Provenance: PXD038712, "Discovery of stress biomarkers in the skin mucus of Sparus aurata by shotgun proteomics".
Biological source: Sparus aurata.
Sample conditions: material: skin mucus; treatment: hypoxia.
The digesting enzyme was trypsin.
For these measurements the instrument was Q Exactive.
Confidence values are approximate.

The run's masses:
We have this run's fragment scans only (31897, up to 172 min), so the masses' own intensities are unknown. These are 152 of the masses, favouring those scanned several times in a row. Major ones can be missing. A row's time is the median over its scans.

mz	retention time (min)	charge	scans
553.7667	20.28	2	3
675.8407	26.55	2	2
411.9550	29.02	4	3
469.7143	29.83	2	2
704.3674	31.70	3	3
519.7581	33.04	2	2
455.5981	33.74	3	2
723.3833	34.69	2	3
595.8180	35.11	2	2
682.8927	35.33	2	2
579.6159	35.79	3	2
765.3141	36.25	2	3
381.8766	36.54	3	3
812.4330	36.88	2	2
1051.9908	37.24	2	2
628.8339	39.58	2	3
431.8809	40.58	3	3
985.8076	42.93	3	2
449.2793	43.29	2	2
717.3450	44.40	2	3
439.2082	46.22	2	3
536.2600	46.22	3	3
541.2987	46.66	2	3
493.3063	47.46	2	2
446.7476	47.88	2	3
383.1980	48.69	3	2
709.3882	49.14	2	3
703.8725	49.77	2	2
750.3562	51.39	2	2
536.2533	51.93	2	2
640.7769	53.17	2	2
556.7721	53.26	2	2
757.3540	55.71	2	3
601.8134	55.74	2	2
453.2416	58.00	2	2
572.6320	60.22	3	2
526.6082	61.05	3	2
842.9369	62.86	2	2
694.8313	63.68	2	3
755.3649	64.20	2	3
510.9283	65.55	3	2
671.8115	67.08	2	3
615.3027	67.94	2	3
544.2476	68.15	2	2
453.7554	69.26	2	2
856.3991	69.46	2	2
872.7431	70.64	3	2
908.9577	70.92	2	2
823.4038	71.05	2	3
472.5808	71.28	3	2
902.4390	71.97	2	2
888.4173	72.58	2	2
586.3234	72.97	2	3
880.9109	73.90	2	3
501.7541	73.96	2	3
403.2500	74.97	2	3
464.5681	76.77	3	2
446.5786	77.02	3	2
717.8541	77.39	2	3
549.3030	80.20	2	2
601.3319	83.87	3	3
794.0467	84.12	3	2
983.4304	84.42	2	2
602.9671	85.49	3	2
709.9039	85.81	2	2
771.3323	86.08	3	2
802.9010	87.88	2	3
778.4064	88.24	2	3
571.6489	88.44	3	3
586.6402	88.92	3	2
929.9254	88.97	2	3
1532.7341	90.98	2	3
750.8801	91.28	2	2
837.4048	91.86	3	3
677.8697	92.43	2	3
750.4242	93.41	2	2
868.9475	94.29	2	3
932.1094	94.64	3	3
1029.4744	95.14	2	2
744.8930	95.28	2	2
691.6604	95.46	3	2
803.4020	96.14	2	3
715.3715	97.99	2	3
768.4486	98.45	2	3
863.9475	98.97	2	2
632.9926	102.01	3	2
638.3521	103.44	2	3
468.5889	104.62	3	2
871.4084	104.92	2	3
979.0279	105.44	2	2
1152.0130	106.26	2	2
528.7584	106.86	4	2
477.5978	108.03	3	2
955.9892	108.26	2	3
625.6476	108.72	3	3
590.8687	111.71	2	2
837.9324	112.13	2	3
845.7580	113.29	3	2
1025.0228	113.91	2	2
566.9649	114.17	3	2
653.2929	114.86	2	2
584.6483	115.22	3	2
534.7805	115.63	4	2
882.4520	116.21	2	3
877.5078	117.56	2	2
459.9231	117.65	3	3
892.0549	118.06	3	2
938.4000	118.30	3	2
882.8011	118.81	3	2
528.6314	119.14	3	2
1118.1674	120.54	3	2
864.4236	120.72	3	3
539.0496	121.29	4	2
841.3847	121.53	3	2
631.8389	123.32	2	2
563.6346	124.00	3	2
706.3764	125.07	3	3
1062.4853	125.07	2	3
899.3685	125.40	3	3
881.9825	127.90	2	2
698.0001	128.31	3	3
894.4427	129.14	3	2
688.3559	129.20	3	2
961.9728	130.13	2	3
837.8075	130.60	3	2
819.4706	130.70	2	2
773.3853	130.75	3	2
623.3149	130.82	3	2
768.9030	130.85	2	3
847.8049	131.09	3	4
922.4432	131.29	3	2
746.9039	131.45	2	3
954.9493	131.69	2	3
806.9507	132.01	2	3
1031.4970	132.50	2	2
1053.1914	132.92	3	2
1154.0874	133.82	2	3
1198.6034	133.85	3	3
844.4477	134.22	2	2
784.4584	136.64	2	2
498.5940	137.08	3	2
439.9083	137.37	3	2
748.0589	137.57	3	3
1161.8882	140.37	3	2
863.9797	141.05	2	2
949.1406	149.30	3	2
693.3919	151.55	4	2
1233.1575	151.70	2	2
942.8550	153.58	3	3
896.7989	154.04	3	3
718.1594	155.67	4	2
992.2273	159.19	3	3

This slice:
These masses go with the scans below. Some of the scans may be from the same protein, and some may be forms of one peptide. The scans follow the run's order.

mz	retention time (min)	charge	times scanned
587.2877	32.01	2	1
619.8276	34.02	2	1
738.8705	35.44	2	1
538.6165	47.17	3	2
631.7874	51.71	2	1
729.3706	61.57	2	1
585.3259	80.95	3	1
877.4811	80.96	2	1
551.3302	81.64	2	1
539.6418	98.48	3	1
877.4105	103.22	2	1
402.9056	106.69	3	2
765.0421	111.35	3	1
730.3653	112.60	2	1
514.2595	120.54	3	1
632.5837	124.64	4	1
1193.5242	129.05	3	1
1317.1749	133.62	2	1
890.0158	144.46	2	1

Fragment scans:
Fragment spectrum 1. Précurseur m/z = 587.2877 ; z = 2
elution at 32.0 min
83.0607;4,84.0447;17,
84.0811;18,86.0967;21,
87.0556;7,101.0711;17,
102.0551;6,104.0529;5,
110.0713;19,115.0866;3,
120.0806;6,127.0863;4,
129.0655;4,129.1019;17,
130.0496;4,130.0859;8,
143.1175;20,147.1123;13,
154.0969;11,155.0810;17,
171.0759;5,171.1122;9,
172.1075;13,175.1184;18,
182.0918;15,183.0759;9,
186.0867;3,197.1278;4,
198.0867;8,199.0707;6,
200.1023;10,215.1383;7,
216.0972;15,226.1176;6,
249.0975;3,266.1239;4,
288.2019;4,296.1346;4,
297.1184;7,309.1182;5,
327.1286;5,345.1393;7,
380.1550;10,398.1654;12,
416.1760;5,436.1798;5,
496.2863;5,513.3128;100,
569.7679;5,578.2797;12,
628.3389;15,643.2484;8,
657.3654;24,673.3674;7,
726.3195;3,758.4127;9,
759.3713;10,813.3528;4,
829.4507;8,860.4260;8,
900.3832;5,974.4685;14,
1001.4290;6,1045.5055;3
Annotated peaks:
ion	m/z
y1	175.1184
y2	288.2019
y4	513.3128
y5	628.3389
y6	759.3713
y7	860.4260
y8	974.4685
y9	1045.5055
b2	200.1023
y4-NH3	496.2863
b2-H2O	182.0918
b2-NH3	183.0759
b3-H2O	296.1346
b3-NH3	297.1184
b4-NH3	398.1654
b6-H2O	643.2484
a1	101.0711
a2	172.1075
precursor-H2O++	578.2797
int. AN	186.0867
int. NT-H2O	198.0867
int. NT	216.0972
int. PQ	226.1176
immonium Q-NH3	84.0447
immonium L/I	86.0967
immonium N	87.0556
immonium M	104.0529
Best hit: QANTMDPQLR (confidence 99%)

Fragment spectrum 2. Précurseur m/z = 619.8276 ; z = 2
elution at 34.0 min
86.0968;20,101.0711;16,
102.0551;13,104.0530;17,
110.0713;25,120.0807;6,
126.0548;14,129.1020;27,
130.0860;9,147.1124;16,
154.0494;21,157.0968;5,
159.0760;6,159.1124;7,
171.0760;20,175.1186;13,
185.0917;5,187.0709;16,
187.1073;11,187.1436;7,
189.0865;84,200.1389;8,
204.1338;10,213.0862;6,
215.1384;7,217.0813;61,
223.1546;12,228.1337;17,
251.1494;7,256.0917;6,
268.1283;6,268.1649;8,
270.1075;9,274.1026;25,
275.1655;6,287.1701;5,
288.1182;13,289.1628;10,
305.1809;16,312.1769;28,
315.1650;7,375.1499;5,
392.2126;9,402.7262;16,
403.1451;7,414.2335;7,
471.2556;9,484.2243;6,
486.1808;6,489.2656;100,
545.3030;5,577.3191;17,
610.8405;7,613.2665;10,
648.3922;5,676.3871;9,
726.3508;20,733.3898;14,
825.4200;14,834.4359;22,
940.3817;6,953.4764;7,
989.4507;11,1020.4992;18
Annotated peaks:
ion	m/z
y1	175.1186
y2	312.1769
y4	484.2243
y5	613.2665
y6	726.3508
y7	825.4200
y8	953.4764
b2	187.1073
b4	414.2335
b3-H2O	268.1649
a2	159.1124
immonium L/I	86.0968
immonium Q	101.0711
immonium E	102.0551
immonium H	110.0713
Best hit: VSVQVIEGDHR (confidence 99%)
Likely co-fragmented peptide: SEGETIMPSTGK [z=2] - y1 147.1124, y2 204.1338, b2 217.0813, b3 274.1026, y3 305.1809, y4 392.2126, b4 403.1451, y5 489.2656, y7 733.3898, y8 834.4359, y10 1020.4992

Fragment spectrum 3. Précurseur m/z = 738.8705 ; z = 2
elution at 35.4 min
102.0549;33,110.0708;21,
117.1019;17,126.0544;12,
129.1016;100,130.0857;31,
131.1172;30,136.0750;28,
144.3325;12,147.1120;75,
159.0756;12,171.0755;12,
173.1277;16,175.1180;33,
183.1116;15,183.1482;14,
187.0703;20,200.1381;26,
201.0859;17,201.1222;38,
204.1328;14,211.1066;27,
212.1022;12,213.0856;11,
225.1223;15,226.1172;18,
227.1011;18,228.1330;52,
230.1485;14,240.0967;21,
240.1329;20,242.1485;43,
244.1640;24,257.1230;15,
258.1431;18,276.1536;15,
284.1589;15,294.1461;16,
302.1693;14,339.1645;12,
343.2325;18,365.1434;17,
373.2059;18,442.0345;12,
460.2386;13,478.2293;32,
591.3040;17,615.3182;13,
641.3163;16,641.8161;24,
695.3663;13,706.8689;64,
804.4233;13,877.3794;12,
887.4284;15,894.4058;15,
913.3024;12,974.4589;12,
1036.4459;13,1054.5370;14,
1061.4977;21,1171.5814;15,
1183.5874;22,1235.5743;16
Annotated peaks:
ion	m/z
y1	147.1120
y2	276.1536
y4	478.2293
y7	894.4058
b2	228.1330
y1-H2O	129.1016
y1-NH3	130.0857
y2-H2O	258.1431
y7-NH3	877.3794
b2-NH3	211.1066
b3-NH3	339.1645
a2	200.1381
immonium E	102.0549
Best hit: VQQQVQMR(cit)MAEK (confidence 40%)

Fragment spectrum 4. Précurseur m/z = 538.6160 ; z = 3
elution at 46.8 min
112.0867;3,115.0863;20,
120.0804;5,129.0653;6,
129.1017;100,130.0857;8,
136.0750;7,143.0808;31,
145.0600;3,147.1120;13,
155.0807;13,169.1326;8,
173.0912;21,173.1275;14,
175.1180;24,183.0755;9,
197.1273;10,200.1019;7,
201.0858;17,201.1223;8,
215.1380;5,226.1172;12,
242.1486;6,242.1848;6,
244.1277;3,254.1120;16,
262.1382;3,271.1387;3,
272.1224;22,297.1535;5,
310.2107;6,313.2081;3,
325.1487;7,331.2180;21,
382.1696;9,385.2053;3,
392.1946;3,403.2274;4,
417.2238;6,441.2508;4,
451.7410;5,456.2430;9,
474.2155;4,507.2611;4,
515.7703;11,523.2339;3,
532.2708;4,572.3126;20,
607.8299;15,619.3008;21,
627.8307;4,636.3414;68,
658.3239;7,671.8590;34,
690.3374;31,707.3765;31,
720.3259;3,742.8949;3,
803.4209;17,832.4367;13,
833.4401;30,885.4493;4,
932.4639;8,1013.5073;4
Annotated peaks:
ion	m/z
y1	175.1180
y2	331.2180
y8++	451.7410
y9++	515.7703
y10++	572.3126
y11++	607.8299
y12++	636.3414
y13++	671.8590
y14++	707.3765
y15++	742.8949
b2	201.0858
b3	272.1224
y2-H2O	313.2081
y6-NH3	658.3239
y8-NH3	885.4493
y9-NH3	1013.5073
y9-NH3++	507.2611
y12-NH3++	627.8307
b2-H2O	183.0755
b3-H2O	254.1120
b4-H2O	325.1487
b5-H2O	382.1696
a2	173.0912
a3	244.1277
int. AA-CO	115.0863
int. AG	129.0653
int. AA	143.0808
int. IT-H2O	197.1273
int. AAG	200.1019
int. IT	215.1380
int. LQ	242.1486
int. AAAG	271.1387
immonium R-NH3	112.0867
Best hit: EAAAGALQNITAGDRR (confidence 99%)

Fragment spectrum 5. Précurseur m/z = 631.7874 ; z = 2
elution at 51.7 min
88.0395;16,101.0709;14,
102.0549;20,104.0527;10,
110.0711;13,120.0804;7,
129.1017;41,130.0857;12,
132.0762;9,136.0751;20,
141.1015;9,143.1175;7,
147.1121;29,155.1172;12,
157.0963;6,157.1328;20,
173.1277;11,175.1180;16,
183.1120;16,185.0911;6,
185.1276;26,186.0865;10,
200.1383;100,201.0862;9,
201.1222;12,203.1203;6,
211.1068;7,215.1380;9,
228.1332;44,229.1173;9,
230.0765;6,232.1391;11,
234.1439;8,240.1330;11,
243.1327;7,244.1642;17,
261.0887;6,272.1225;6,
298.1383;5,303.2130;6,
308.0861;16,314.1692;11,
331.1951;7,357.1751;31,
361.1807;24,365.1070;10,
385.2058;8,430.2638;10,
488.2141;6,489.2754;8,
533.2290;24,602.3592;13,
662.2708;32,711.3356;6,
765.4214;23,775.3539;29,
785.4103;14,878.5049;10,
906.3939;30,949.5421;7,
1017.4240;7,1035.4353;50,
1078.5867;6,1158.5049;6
Annotated peaks:
ion	m/z
y1	175.1180
y2	232.1391
y3	361.1807
y5	533.2290
y6	662.2708
y7	775.3539
y8	906.3939
y9	1035.4353
b2	228.1332
b3	357.1751
b4	488.2141
y9-H2O	1017.4240
b2-NH3	211.1068
a2	200.1383
int. IE-CO	215.1380
int. IE	243.1327
int. EM	261.0887
immonium D	88.0395
immonium E	102.0549
immonium M	104.0527
Best hit: NIEMIEGDEGR (confidence 99%)

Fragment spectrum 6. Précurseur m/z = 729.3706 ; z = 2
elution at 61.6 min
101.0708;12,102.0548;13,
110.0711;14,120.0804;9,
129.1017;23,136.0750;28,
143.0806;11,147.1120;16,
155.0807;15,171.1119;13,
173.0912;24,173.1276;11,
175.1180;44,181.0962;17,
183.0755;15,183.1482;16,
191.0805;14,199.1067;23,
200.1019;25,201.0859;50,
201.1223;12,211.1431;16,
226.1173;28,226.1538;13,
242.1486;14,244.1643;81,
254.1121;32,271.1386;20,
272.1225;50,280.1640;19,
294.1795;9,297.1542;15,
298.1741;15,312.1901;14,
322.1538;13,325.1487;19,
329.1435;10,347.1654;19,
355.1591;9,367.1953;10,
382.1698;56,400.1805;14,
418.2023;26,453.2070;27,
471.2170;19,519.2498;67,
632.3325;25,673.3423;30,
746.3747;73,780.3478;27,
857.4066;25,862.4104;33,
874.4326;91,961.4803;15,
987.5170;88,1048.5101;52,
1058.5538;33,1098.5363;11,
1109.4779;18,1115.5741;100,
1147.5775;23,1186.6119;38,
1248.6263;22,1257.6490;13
Compared with scan 4, this peptide measures about 156.10 Da lighter. Recurring here: scan 4's b2, b3 and y1.
Annotated peaks:
ion	m/z
y1	175.1180
y3	347.1654
y4	418.2023
y5	519.2498
y6	632.3325
y7	746.3747
y8	874.4326
y9	987.5170
y10	1058.5538
y11	1115.5741
y12	1186.6119
y13	1257.6490
b2	201.0859
b3	272.1225
b5	400.1805
b6	471.2170
y8-NH3	857.4066
b2-H2O	183.0755
b3-H2O	254.1121
b4-H2O	325.1487
b5-H2O	382.1698
b6-H2O	453.2070
a1	102.0548
a2	173.0912
int. AA	143.0806
int. AAG	200.1019
int. LQ	242.1486
int. AAAG	271.1386
immonium Q	101.0708
Best hit: EAAAGALQNITAGDR (confidence 99%)
Likely co-fragmented peptide: IPTVSVSSEESVPK [z=2] - y1 147.1120, b2 211.1431, y2 244.1643, b3 312.1901, y8 862.4104, y9 961.4803, y10 1048.5101, y11 1147.5775, y12 1248.6263

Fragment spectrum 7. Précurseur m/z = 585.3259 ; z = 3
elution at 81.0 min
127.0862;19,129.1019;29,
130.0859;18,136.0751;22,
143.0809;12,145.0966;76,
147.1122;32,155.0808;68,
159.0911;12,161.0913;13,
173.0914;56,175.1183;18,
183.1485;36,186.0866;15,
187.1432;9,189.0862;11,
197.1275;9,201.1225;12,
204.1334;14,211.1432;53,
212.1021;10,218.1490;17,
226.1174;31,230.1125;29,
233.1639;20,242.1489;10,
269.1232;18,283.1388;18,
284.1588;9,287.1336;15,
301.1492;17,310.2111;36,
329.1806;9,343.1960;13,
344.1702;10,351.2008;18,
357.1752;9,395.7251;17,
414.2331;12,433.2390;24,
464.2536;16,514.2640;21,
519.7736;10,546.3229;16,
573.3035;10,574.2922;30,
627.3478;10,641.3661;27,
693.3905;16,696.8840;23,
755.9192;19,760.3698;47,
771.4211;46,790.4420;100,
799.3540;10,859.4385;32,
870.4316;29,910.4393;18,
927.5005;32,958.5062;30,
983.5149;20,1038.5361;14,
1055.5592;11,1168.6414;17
Annotated peaks:
ion	m/z
y1	147.1122
y2	218.1490
y4	433.2390
y5	546.3229
y6	693.3905
y7	790.4420
y7++	395.7251
y8	927.5005
y8++	464.2536
y9	1055.5592
y10	1168.6414
y11++	641.3661
y13++	755.9192
b2	173.0914
y1-H2O	129.1019
y1-NH3	130.0859
y2-NH3	201.1225
y3-NH3	329.1806
y9-NH3	1038.5361
y9-NH3++	519.7736
y12-NH3++	696.8840
b2-H2O	155.0808
b3-H2O	226.1174
a2	145.0966
int. TQ-H2O	212.1021
int. TQ	230.1125
int. QL	242.1489
int. SQA-H2O	269.1232
int. ATQ-H2O	283.1388
int. SQA	287.1336
int. ATQ	301.1492
int. TQL	343.1960
int. ATQL	414.2331
int. PFISQ	573.3035
Best hit: ATATQLLQHPFISQAK (confidence 99%)

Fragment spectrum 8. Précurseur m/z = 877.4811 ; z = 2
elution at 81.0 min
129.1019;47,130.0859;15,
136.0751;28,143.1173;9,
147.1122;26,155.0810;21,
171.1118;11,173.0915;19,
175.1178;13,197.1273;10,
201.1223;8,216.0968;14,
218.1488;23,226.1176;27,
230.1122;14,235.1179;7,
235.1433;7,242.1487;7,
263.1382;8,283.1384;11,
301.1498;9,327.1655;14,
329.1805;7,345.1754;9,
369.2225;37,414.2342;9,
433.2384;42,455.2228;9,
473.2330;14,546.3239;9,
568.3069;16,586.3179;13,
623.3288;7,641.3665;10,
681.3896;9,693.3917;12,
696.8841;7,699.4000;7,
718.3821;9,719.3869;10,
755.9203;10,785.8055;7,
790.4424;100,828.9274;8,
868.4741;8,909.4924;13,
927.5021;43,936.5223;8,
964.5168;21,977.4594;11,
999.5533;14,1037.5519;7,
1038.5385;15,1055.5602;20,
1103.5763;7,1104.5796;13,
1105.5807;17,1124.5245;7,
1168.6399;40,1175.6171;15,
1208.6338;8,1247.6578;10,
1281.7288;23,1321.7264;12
Same neutral mass as scan 7, in a different charge state and at about the same time. Shared peaks include scan 7's y5, y6, y7, y8, y9, y10, y11++ and y13++.
Annotated peaks:
ion	m/z
y1	147.1122
y2	218.1488
y4	433.2384
y5	546.3239
y6	693.3917
y7	790.4424
y8	927.5021
y9	1055.5602
y10	1168.6399
y11	1281.7288
y11++	641.3665
y13++	755.9203
b2	173.0915
b4	345.1754
b5	473.2330
b6	586.3179
b7	699.4000
b9	964.5168
b11	1208.6338
b12	1321.7264
y1-H2O	129.1019
y1-NH3	130.0859
y2-NH3	201.1223
y3-NH3	329.1805
y8-H2O	909.4924
y9-H2O	1037.5519
y9-NH3	1038.5385
y12-NH3++	696.8841
b2-H2O	155.0810
b3-H2O	226.1176
b4-H2O	327.1655
b5-H2O	455.2228
b6-H2O	568.3069
b7-H2O	681.3896
a9	936.5223
precursor-H2O++	868.4741
int. SQ	216.0968
int. TQ	230.1122
int. HP	235.1179
int. QL	242.1487
int. ATQ-H2O	283.1384
int. ATQ	301.1498
int. ATQL	414.2342
Best hit: ATATQLLQHPFISQAK (confidence 99%)

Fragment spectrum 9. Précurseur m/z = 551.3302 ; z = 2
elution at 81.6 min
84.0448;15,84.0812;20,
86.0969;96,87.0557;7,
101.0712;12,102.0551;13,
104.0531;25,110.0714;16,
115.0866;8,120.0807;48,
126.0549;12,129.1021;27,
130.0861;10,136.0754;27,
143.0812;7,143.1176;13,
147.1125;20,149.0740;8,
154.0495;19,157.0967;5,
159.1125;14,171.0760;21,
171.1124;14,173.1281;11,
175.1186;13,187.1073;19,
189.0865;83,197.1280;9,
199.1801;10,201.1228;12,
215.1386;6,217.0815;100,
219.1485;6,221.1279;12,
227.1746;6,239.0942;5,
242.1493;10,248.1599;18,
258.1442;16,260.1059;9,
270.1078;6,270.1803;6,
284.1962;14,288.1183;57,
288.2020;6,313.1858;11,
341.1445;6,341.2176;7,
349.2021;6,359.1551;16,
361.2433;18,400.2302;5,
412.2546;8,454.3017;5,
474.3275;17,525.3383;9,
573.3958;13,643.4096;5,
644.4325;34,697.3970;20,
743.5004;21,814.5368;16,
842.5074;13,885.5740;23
Annotated peaks:
ion	m/z
y1	147.1125
y2	248.1599
y3	361.2433
y4	474.3275
y5	573.3958
y6	644.4325
y7	743.5004
y8	814.5368
y9	885.5740
b2	217.0815
b3	288.1183
b4	359.1551
y1-H2O	129.1021
y1-NH3	130.0861
b3-H2O	270.1078
b4-H2O	341.1445
a2	189.0865
int. AA-CO	115.0866
int. AA	143.0812
int. AV-CO	143.1176
int. AV	171.1124
int. LT-H2O	197.1280
int. LL-CO	199.1801
int. LT	215.1386
int. LL	227.1746
int. AAV	242.1493
int. VAV	270.1803
int. AVL	284.1962
int. AAVA	313.1858
int. AVAV	341.2176
immonium E-H2O	84.0448
immonium K-NH3	84.0812
immonium L/I	86.0969
immonium E	102.0551
Best hit: SEAAVAVLLTK (confidence 99%)

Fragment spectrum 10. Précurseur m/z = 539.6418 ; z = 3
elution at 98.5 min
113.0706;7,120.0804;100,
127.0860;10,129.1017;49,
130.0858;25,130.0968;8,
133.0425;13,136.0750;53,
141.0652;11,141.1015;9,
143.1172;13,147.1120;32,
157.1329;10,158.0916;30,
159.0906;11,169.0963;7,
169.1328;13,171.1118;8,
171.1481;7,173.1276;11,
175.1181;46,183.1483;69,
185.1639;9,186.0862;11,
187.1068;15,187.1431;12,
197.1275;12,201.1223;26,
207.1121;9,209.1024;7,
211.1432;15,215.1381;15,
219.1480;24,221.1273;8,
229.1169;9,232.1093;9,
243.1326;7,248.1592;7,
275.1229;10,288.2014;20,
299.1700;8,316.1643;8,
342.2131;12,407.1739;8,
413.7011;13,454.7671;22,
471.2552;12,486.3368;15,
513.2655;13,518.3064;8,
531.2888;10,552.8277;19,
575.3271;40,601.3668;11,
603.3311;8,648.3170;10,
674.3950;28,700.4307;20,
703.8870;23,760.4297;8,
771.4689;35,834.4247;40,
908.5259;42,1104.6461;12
Annotated peaks:
ion	m/z
y1	175.1181
y2	288.2014
y4	486.3368
y5	601.3668
y6	700.4307
y7	771.4689
y8	908.5259
y8++	454.7671
y10	1104.6461
y10++	552.8277
y13++	703.8870
y14++	760.4297
b2	211.1432
b5	513.2655
y1-NH3	158.0916
a2	183.1483
Best hit: PISTNPVHAVDVVLR (confidence 99%)

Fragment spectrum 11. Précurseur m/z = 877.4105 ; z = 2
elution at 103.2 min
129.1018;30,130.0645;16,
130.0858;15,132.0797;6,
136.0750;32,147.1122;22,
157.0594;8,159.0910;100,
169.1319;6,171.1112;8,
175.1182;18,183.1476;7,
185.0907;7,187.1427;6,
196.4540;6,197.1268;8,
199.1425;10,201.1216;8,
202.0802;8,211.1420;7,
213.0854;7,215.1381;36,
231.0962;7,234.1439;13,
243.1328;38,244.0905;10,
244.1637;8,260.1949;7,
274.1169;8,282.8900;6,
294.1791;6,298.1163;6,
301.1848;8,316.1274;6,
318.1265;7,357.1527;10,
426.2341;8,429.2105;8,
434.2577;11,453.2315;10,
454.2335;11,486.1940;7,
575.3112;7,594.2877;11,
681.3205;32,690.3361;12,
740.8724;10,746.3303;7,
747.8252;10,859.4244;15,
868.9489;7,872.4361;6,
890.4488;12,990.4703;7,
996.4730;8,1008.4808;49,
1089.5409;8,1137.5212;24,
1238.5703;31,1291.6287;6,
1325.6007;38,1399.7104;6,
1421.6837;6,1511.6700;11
Annotated peaks:
ion	m/z
y1	147.1122
y2	234.1439
y4	434.2577
y5	594.2877
y6	681.3205
y9	1008.4808
y10	1137.5212
y11	1238.5703
y12	1325.6007
y13	1511.6700
b2	243.1328
b3	429.2105
b6	746.3303
y1-H2O	129.1018
y1-NH3	130.0858
y8-H2O	859.4244
y9-H2O	990.4703
y13-NH3++	747.8252
a2	215.1381
int. PV-CO	169.1319
int. PV	197.1268
int. SL	201.1216
int. TE-H2O	213.0854
int. TE	231.0962
int. WS	274.1169
int. EW-H2O	298.1163
int. EW	316.1274
int. STE	318.1265
immonium W	159.0910
Best hit: IEWSTEMPVSC(cam)SLSK (confidence 99%)
Likely co-fragmented peptide: QMYDQAQTVDTDALR [z=2] - y1 175.1182, y5 575.3112, y6 690.3361, y8 890.4488, y10 1089.5409

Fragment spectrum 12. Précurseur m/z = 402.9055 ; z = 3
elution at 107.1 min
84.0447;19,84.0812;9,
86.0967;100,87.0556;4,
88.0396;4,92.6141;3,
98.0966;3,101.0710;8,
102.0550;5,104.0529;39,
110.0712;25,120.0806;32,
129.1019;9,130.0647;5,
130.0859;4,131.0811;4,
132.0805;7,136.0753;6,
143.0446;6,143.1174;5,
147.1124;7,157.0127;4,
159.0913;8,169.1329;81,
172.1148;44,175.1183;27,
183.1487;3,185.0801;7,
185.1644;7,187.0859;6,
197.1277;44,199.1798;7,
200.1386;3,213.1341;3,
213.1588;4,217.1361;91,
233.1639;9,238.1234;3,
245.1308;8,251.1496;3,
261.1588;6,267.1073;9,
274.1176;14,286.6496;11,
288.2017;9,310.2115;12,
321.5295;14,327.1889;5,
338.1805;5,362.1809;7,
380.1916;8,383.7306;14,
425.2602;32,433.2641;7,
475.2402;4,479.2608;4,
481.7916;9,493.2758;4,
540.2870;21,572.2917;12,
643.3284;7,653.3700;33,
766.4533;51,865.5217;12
Annotated peaks:
ion	m/z
y1	175.1183
y2	288.2017
y3	425.2602
y3++	213.1341
y4	540.2870
y5	653.3700
y5++	327.1889
y6	766.4533
y6++	383.7306
y7	865.5217
y7++	433.2641
y8++	481.7916
y8+++	321.5295
b2	245.1308
a2	217.1361
int. PV-CO	169.1329
int. VL-CO	185.1644
int. PV	197.1277
int. VL	213.1588
int. HL	251.1496
int. LPV	310.2115
int. LLDH	479.2608
immonium L/I	86.0967
immonium D	88.0396
immonium M	104.0529
immonium H	110.0712
Best hit: MLPVLLDHLR (confidence 99%)

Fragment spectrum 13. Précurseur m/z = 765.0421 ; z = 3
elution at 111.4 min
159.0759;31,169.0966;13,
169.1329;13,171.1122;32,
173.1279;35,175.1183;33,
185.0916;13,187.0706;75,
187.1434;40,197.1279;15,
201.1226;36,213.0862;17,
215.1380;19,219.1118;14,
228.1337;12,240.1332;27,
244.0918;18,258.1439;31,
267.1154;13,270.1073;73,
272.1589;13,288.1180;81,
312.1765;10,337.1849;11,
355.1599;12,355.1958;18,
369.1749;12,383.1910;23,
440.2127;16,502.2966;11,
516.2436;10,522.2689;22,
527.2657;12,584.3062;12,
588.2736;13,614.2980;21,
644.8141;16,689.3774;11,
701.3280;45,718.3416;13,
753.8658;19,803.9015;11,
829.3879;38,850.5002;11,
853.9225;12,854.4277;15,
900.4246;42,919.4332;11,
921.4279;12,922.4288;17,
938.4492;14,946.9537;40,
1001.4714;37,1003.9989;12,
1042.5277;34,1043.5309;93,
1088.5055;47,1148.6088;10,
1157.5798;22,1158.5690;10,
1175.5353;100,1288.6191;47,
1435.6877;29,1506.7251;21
Annotated peaks:
ion	m/z
y1	175.1183
y2	312.1765
y4	527.2657
y5	614.2980
y6	701.3280
y7	829.3879
y8	900.4246
y9	1001.4714
y10	1088.5055
y11	1175.5353
y11++	588.2736
y12	1288.6191
y12++	644.8141
y13	1435.6877
y13++	718.3416
y14	1506.7251
y14++	753.8658
y16++	853.9225
y18++	946.9537
b2	187.0706
b3	288.1180
y18-NH3++	938.4492
b3-H2O	270.1073
b4-H2O	383.1910
b5-H2O	440.2127
a2	159.0759
int. LG	171.1122
int. TV-CO	173.1279
int. TL-CO	187.1434
int. TL-H2O	197.1279
int. TV	201.1226
int. TL	215.1380
int. AF	219.1118
int. TLG	272.1589
y16++ isotope	854.4277
Best hit: GETLGETVAFLSSTAQSSSQHR (confidence 99%)

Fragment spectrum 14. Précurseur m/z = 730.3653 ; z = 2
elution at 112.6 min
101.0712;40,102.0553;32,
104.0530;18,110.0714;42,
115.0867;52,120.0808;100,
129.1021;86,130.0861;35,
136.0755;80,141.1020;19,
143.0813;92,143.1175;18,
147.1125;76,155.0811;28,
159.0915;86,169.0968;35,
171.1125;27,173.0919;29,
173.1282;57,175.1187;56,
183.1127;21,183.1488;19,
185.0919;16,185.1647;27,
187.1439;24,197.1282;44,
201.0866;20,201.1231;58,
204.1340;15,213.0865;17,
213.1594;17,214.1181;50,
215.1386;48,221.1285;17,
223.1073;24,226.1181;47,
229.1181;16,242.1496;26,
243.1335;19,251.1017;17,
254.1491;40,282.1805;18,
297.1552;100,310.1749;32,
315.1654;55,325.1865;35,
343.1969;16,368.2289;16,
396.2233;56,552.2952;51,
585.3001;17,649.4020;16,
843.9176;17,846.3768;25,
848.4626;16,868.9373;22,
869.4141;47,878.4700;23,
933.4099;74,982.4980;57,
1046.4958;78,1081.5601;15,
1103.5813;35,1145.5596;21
Annotated peaks:
ion	m/z
y1	147.1125
y2	310.1749
y4	585.3001
y6	846.3768
y7	933.4099
y8	1046.4958
y9	1145.5596
b2	143.0813
b3	214.1181
b4	315.1654
y1-H2O	129.1021
y1-NH3	130.0861
y7-CH4SO	869.4141
y8-CH4SO	982.4980
y9-CH4SO	1081.5601
b4-H2O	297.1552
b5-H2O	396.2233
a2	115.0867
int. AATV	343.1969
immonium Q	101.0712
immonium M	104.0530
immonium F	120.0808
immonium Y	136.0755
Best hit: AAATVLSNM(ox)FQYK (confidence 99%)

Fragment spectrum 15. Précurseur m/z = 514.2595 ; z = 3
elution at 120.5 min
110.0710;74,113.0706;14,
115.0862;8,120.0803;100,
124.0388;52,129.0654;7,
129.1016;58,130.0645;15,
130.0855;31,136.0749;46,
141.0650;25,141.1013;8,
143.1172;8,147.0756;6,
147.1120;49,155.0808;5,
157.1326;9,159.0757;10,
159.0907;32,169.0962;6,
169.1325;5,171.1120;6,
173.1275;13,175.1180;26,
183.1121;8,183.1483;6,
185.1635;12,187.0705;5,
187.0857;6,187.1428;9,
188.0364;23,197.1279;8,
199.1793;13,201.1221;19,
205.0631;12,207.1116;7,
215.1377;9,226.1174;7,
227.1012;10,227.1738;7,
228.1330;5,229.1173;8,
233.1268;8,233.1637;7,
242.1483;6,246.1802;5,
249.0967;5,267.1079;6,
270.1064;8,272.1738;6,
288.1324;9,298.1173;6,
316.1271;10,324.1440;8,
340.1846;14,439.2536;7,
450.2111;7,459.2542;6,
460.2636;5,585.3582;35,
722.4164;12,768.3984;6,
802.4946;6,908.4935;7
Annotated peaks:
ion	m/z
y1	147.1120
y2	246.1802
y5	585.3582
y6	722.4164
y7	908.4935
b2	205.0631
y1-H2O	129.1016
y1-NH3	130.0855
b2-CH4SO	141.0650
b3-CH4SO	270.1064
int. PEI	340.1846
int. PEIV	439.2536
immonium H	110.0710
immonium W	159.0907
Best hit: GM(ox)EWLWHPEIVK (confidence 99%)

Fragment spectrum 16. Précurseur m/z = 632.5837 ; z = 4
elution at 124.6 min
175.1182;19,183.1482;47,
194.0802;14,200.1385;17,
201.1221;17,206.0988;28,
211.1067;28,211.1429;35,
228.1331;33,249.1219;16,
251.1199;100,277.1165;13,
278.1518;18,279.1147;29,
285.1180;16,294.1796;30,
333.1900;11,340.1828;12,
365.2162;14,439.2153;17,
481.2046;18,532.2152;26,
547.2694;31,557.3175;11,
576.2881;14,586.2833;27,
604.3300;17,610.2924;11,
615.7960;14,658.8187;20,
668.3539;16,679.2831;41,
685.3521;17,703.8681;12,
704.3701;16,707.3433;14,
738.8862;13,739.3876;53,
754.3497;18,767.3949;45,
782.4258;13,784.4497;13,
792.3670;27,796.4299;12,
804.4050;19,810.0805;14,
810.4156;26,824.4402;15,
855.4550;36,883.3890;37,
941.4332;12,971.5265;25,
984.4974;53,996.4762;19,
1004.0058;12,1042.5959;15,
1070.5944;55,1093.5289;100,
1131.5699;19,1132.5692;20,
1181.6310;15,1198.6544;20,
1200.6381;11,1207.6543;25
Annotated peaks:
ion	m/z
y2	294.1796
y3	365.2162
y7	754.3497
y8	883.3890
y9	996.4762
y10	1093.5289
y10++	547.2694
y11++	615.7960
y20+++	767.3949
y21+++	810.0805
b2	228.1331
b10	1198.6544
b2-NH3	211.1067
b10-NH3	1181.6310
a2	200.1385
int. PIE	340.1828
y21+++ isotope	810.4156
Best hit: VQSQERPLFLVHPIEGC(cam)TAAFK (confidence 90%)

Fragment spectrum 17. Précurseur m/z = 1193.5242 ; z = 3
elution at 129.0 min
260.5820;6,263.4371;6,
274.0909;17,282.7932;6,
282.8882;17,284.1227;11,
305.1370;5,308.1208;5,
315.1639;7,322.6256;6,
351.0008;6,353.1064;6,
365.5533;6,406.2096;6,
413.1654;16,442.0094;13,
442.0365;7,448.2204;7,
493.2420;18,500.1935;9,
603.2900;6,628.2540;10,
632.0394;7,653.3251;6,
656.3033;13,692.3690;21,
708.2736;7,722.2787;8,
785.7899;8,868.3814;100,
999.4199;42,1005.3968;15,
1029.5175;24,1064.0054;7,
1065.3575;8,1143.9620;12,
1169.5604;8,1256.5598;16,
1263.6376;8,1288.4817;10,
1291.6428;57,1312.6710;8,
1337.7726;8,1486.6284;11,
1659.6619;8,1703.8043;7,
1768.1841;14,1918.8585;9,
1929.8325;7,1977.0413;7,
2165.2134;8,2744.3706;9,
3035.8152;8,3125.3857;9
Annotated peaks: -
Best hit: no reliable match

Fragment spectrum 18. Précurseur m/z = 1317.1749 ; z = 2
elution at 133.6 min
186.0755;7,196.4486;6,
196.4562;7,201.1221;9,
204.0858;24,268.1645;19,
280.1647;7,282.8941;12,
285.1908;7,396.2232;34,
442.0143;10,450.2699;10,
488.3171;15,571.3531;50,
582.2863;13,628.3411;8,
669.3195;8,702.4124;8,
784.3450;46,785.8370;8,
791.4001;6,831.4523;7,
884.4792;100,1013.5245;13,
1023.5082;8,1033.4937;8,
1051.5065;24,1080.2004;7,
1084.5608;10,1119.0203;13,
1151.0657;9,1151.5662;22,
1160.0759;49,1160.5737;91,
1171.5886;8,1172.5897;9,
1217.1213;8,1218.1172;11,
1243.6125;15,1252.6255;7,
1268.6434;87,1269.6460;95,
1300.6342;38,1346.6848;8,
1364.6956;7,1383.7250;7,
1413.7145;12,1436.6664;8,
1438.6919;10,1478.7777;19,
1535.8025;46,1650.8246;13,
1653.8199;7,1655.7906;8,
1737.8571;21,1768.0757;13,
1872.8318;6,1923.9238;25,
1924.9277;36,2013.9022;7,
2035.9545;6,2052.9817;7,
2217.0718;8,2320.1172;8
Annotated peaks:
ion	m/z
y5	571.3531
y8	884.4792
y9	1013.5245
y10	1084.5608
y11	1171.5886
y12	1268.6434
y14	1478.7777
y15	1535.8025
y16	1650.8246
y17	1737.8571
y19	1923.9238
y23++	1160.0759
b2	201.1221
b14	1364.6956
y23-H2O++	1151.0657
y23-NH3++	1151.5662
b5-H2O	450.2699
b14-H2O	1346.6848
int. IPG	268.1645
int. PGLQ	396.2232
int. PGLQGE	582.2863
y23++ isotope	1160.5737
y11 isotope	1172.5897
y12 isotope	1269.6460
y19 isotope	1924.9277
Best hit: LSIPGLQGESDGPLPSAEPSEPSLVR isolated at M+1 (confidence 80%); or LSIPGLQ(deam)GESDGPLPSAEPSEPSLVR (confidence 10%)

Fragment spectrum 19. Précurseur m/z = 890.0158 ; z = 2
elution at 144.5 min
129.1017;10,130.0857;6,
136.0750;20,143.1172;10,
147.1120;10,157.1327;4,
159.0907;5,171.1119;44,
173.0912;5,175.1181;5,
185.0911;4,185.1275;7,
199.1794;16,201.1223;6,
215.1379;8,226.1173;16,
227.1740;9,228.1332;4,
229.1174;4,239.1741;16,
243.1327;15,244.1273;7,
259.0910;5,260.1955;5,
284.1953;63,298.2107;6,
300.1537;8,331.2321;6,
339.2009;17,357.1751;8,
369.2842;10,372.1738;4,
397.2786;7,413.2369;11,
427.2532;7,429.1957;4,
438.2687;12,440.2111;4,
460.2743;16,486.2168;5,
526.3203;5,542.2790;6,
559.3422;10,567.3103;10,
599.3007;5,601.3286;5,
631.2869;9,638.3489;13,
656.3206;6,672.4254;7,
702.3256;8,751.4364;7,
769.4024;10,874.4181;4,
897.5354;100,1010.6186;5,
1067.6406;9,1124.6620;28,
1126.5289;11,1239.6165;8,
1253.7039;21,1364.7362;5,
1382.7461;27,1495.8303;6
Annotated peaks:
ion	m/z
y1	147.1120
y2	260.1955
y3	331.2321
y4	460.2743
y5	559.3422
y6	672.4254
y8	897.5354
y9	1010.6186
y10	1067.6406
y11	1124.6620
y12	1253.7039
y13	1382.7461
y14	1495.8303
b2	171.1119
b3	284.1953
b4	397.2786
b5	526.3203
b8	769.4024
y1-H2O	129.1017
y1-NH3	130.0857
y13-H2O	1364.7362
a2	143.1172
a4	369.2842
int. AL-CO	157.1327
int. AL	185.1275
int. LI-CO	199.1794
int. VE-CO	201.1223
int. IE-CO	215.1379
int. PQ	226.1173
int. LI	227.1740
int. GGI	228.1332
int. VE	229.1174
int. IE	243.1327
int. EE	259.0910
int. ALI	298.2107
int. VEA	300.1537
int. IPQ	339.2009
int. EGGI	357.1751
int. IEE	372.1738
int. LVEA	413.2369
int. ALIE	427.2532
int. IEEG	429.1957
int. PQLV	438.2687
int. PQLVE	567.3103
int. PQLVEA	638.3489
Best hit: VALIEEGGIPQLVEALK (confidence 99%)

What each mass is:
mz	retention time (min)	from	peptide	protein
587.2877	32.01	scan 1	QANTMDPQLR	FASN
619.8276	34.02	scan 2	VSVQVIEGDHR	FASN
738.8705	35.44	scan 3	VQQQVQMR(cit)MAEK (only a guess)	PKP3, if the peptide is right
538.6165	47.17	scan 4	EAAAGALQNITAGDRR	PKP3
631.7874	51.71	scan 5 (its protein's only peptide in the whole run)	NIEMIEGDEGR	HKDC1 (rests on one peptide)
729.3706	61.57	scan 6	EAAAGALQNITAGDR	PKP3
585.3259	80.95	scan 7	ATATQLLQHPFISQAK	STK3
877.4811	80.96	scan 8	ATATQLLQHPFISQAK	STK3
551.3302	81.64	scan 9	SEAAVAVLLTK	FASN
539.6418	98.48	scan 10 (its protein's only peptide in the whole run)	PISTNPVHAVDVVLR	ago3b (rests on one peptide)
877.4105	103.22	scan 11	IEWSTEMPVSC(cam)SLSK	TBK1
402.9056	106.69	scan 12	MLPVLLDHLR	PKP3
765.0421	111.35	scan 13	GETLGETVAFLSSTAQSSSQHR	FASN
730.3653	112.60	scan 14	AAATVLSNM(ox)FQYK	PKP3
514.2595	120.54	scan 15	GM(ox)EWLWHPEIVK	PKP3
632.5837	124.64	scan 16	VQSQERPLFLVHPIEGC(cam)TAAFK	FASN
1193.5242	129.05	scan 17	no label	-
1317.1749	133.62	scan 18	LSIPGLQGESDGPLPSAEPSEPSLVR isolated at M+1 (uncertain)	FASN
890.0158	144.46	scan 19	VALIEEGGIPQLVEALK	PKP3

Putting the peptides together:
- Scans 1, 2, 9, 13, 16 and 18: 6 peptides of Fatty acid synthase (FASN, A0A671VHI1). These scans cover residues 71-80, 225-235, 1163-1188, 1361-1382, 2242-2263 and 2474-2484 of its 2513 residues.
- Scans 4, 6, 12, 14, 15 and 19: 6 peptides of Plakophilin 3a (PKP3, A0A671U4I6). These scans cover residues 446-462, 645-656, 673-688, 703-712 and 814-826 of its 847 residues. Scan 3 may belong here too.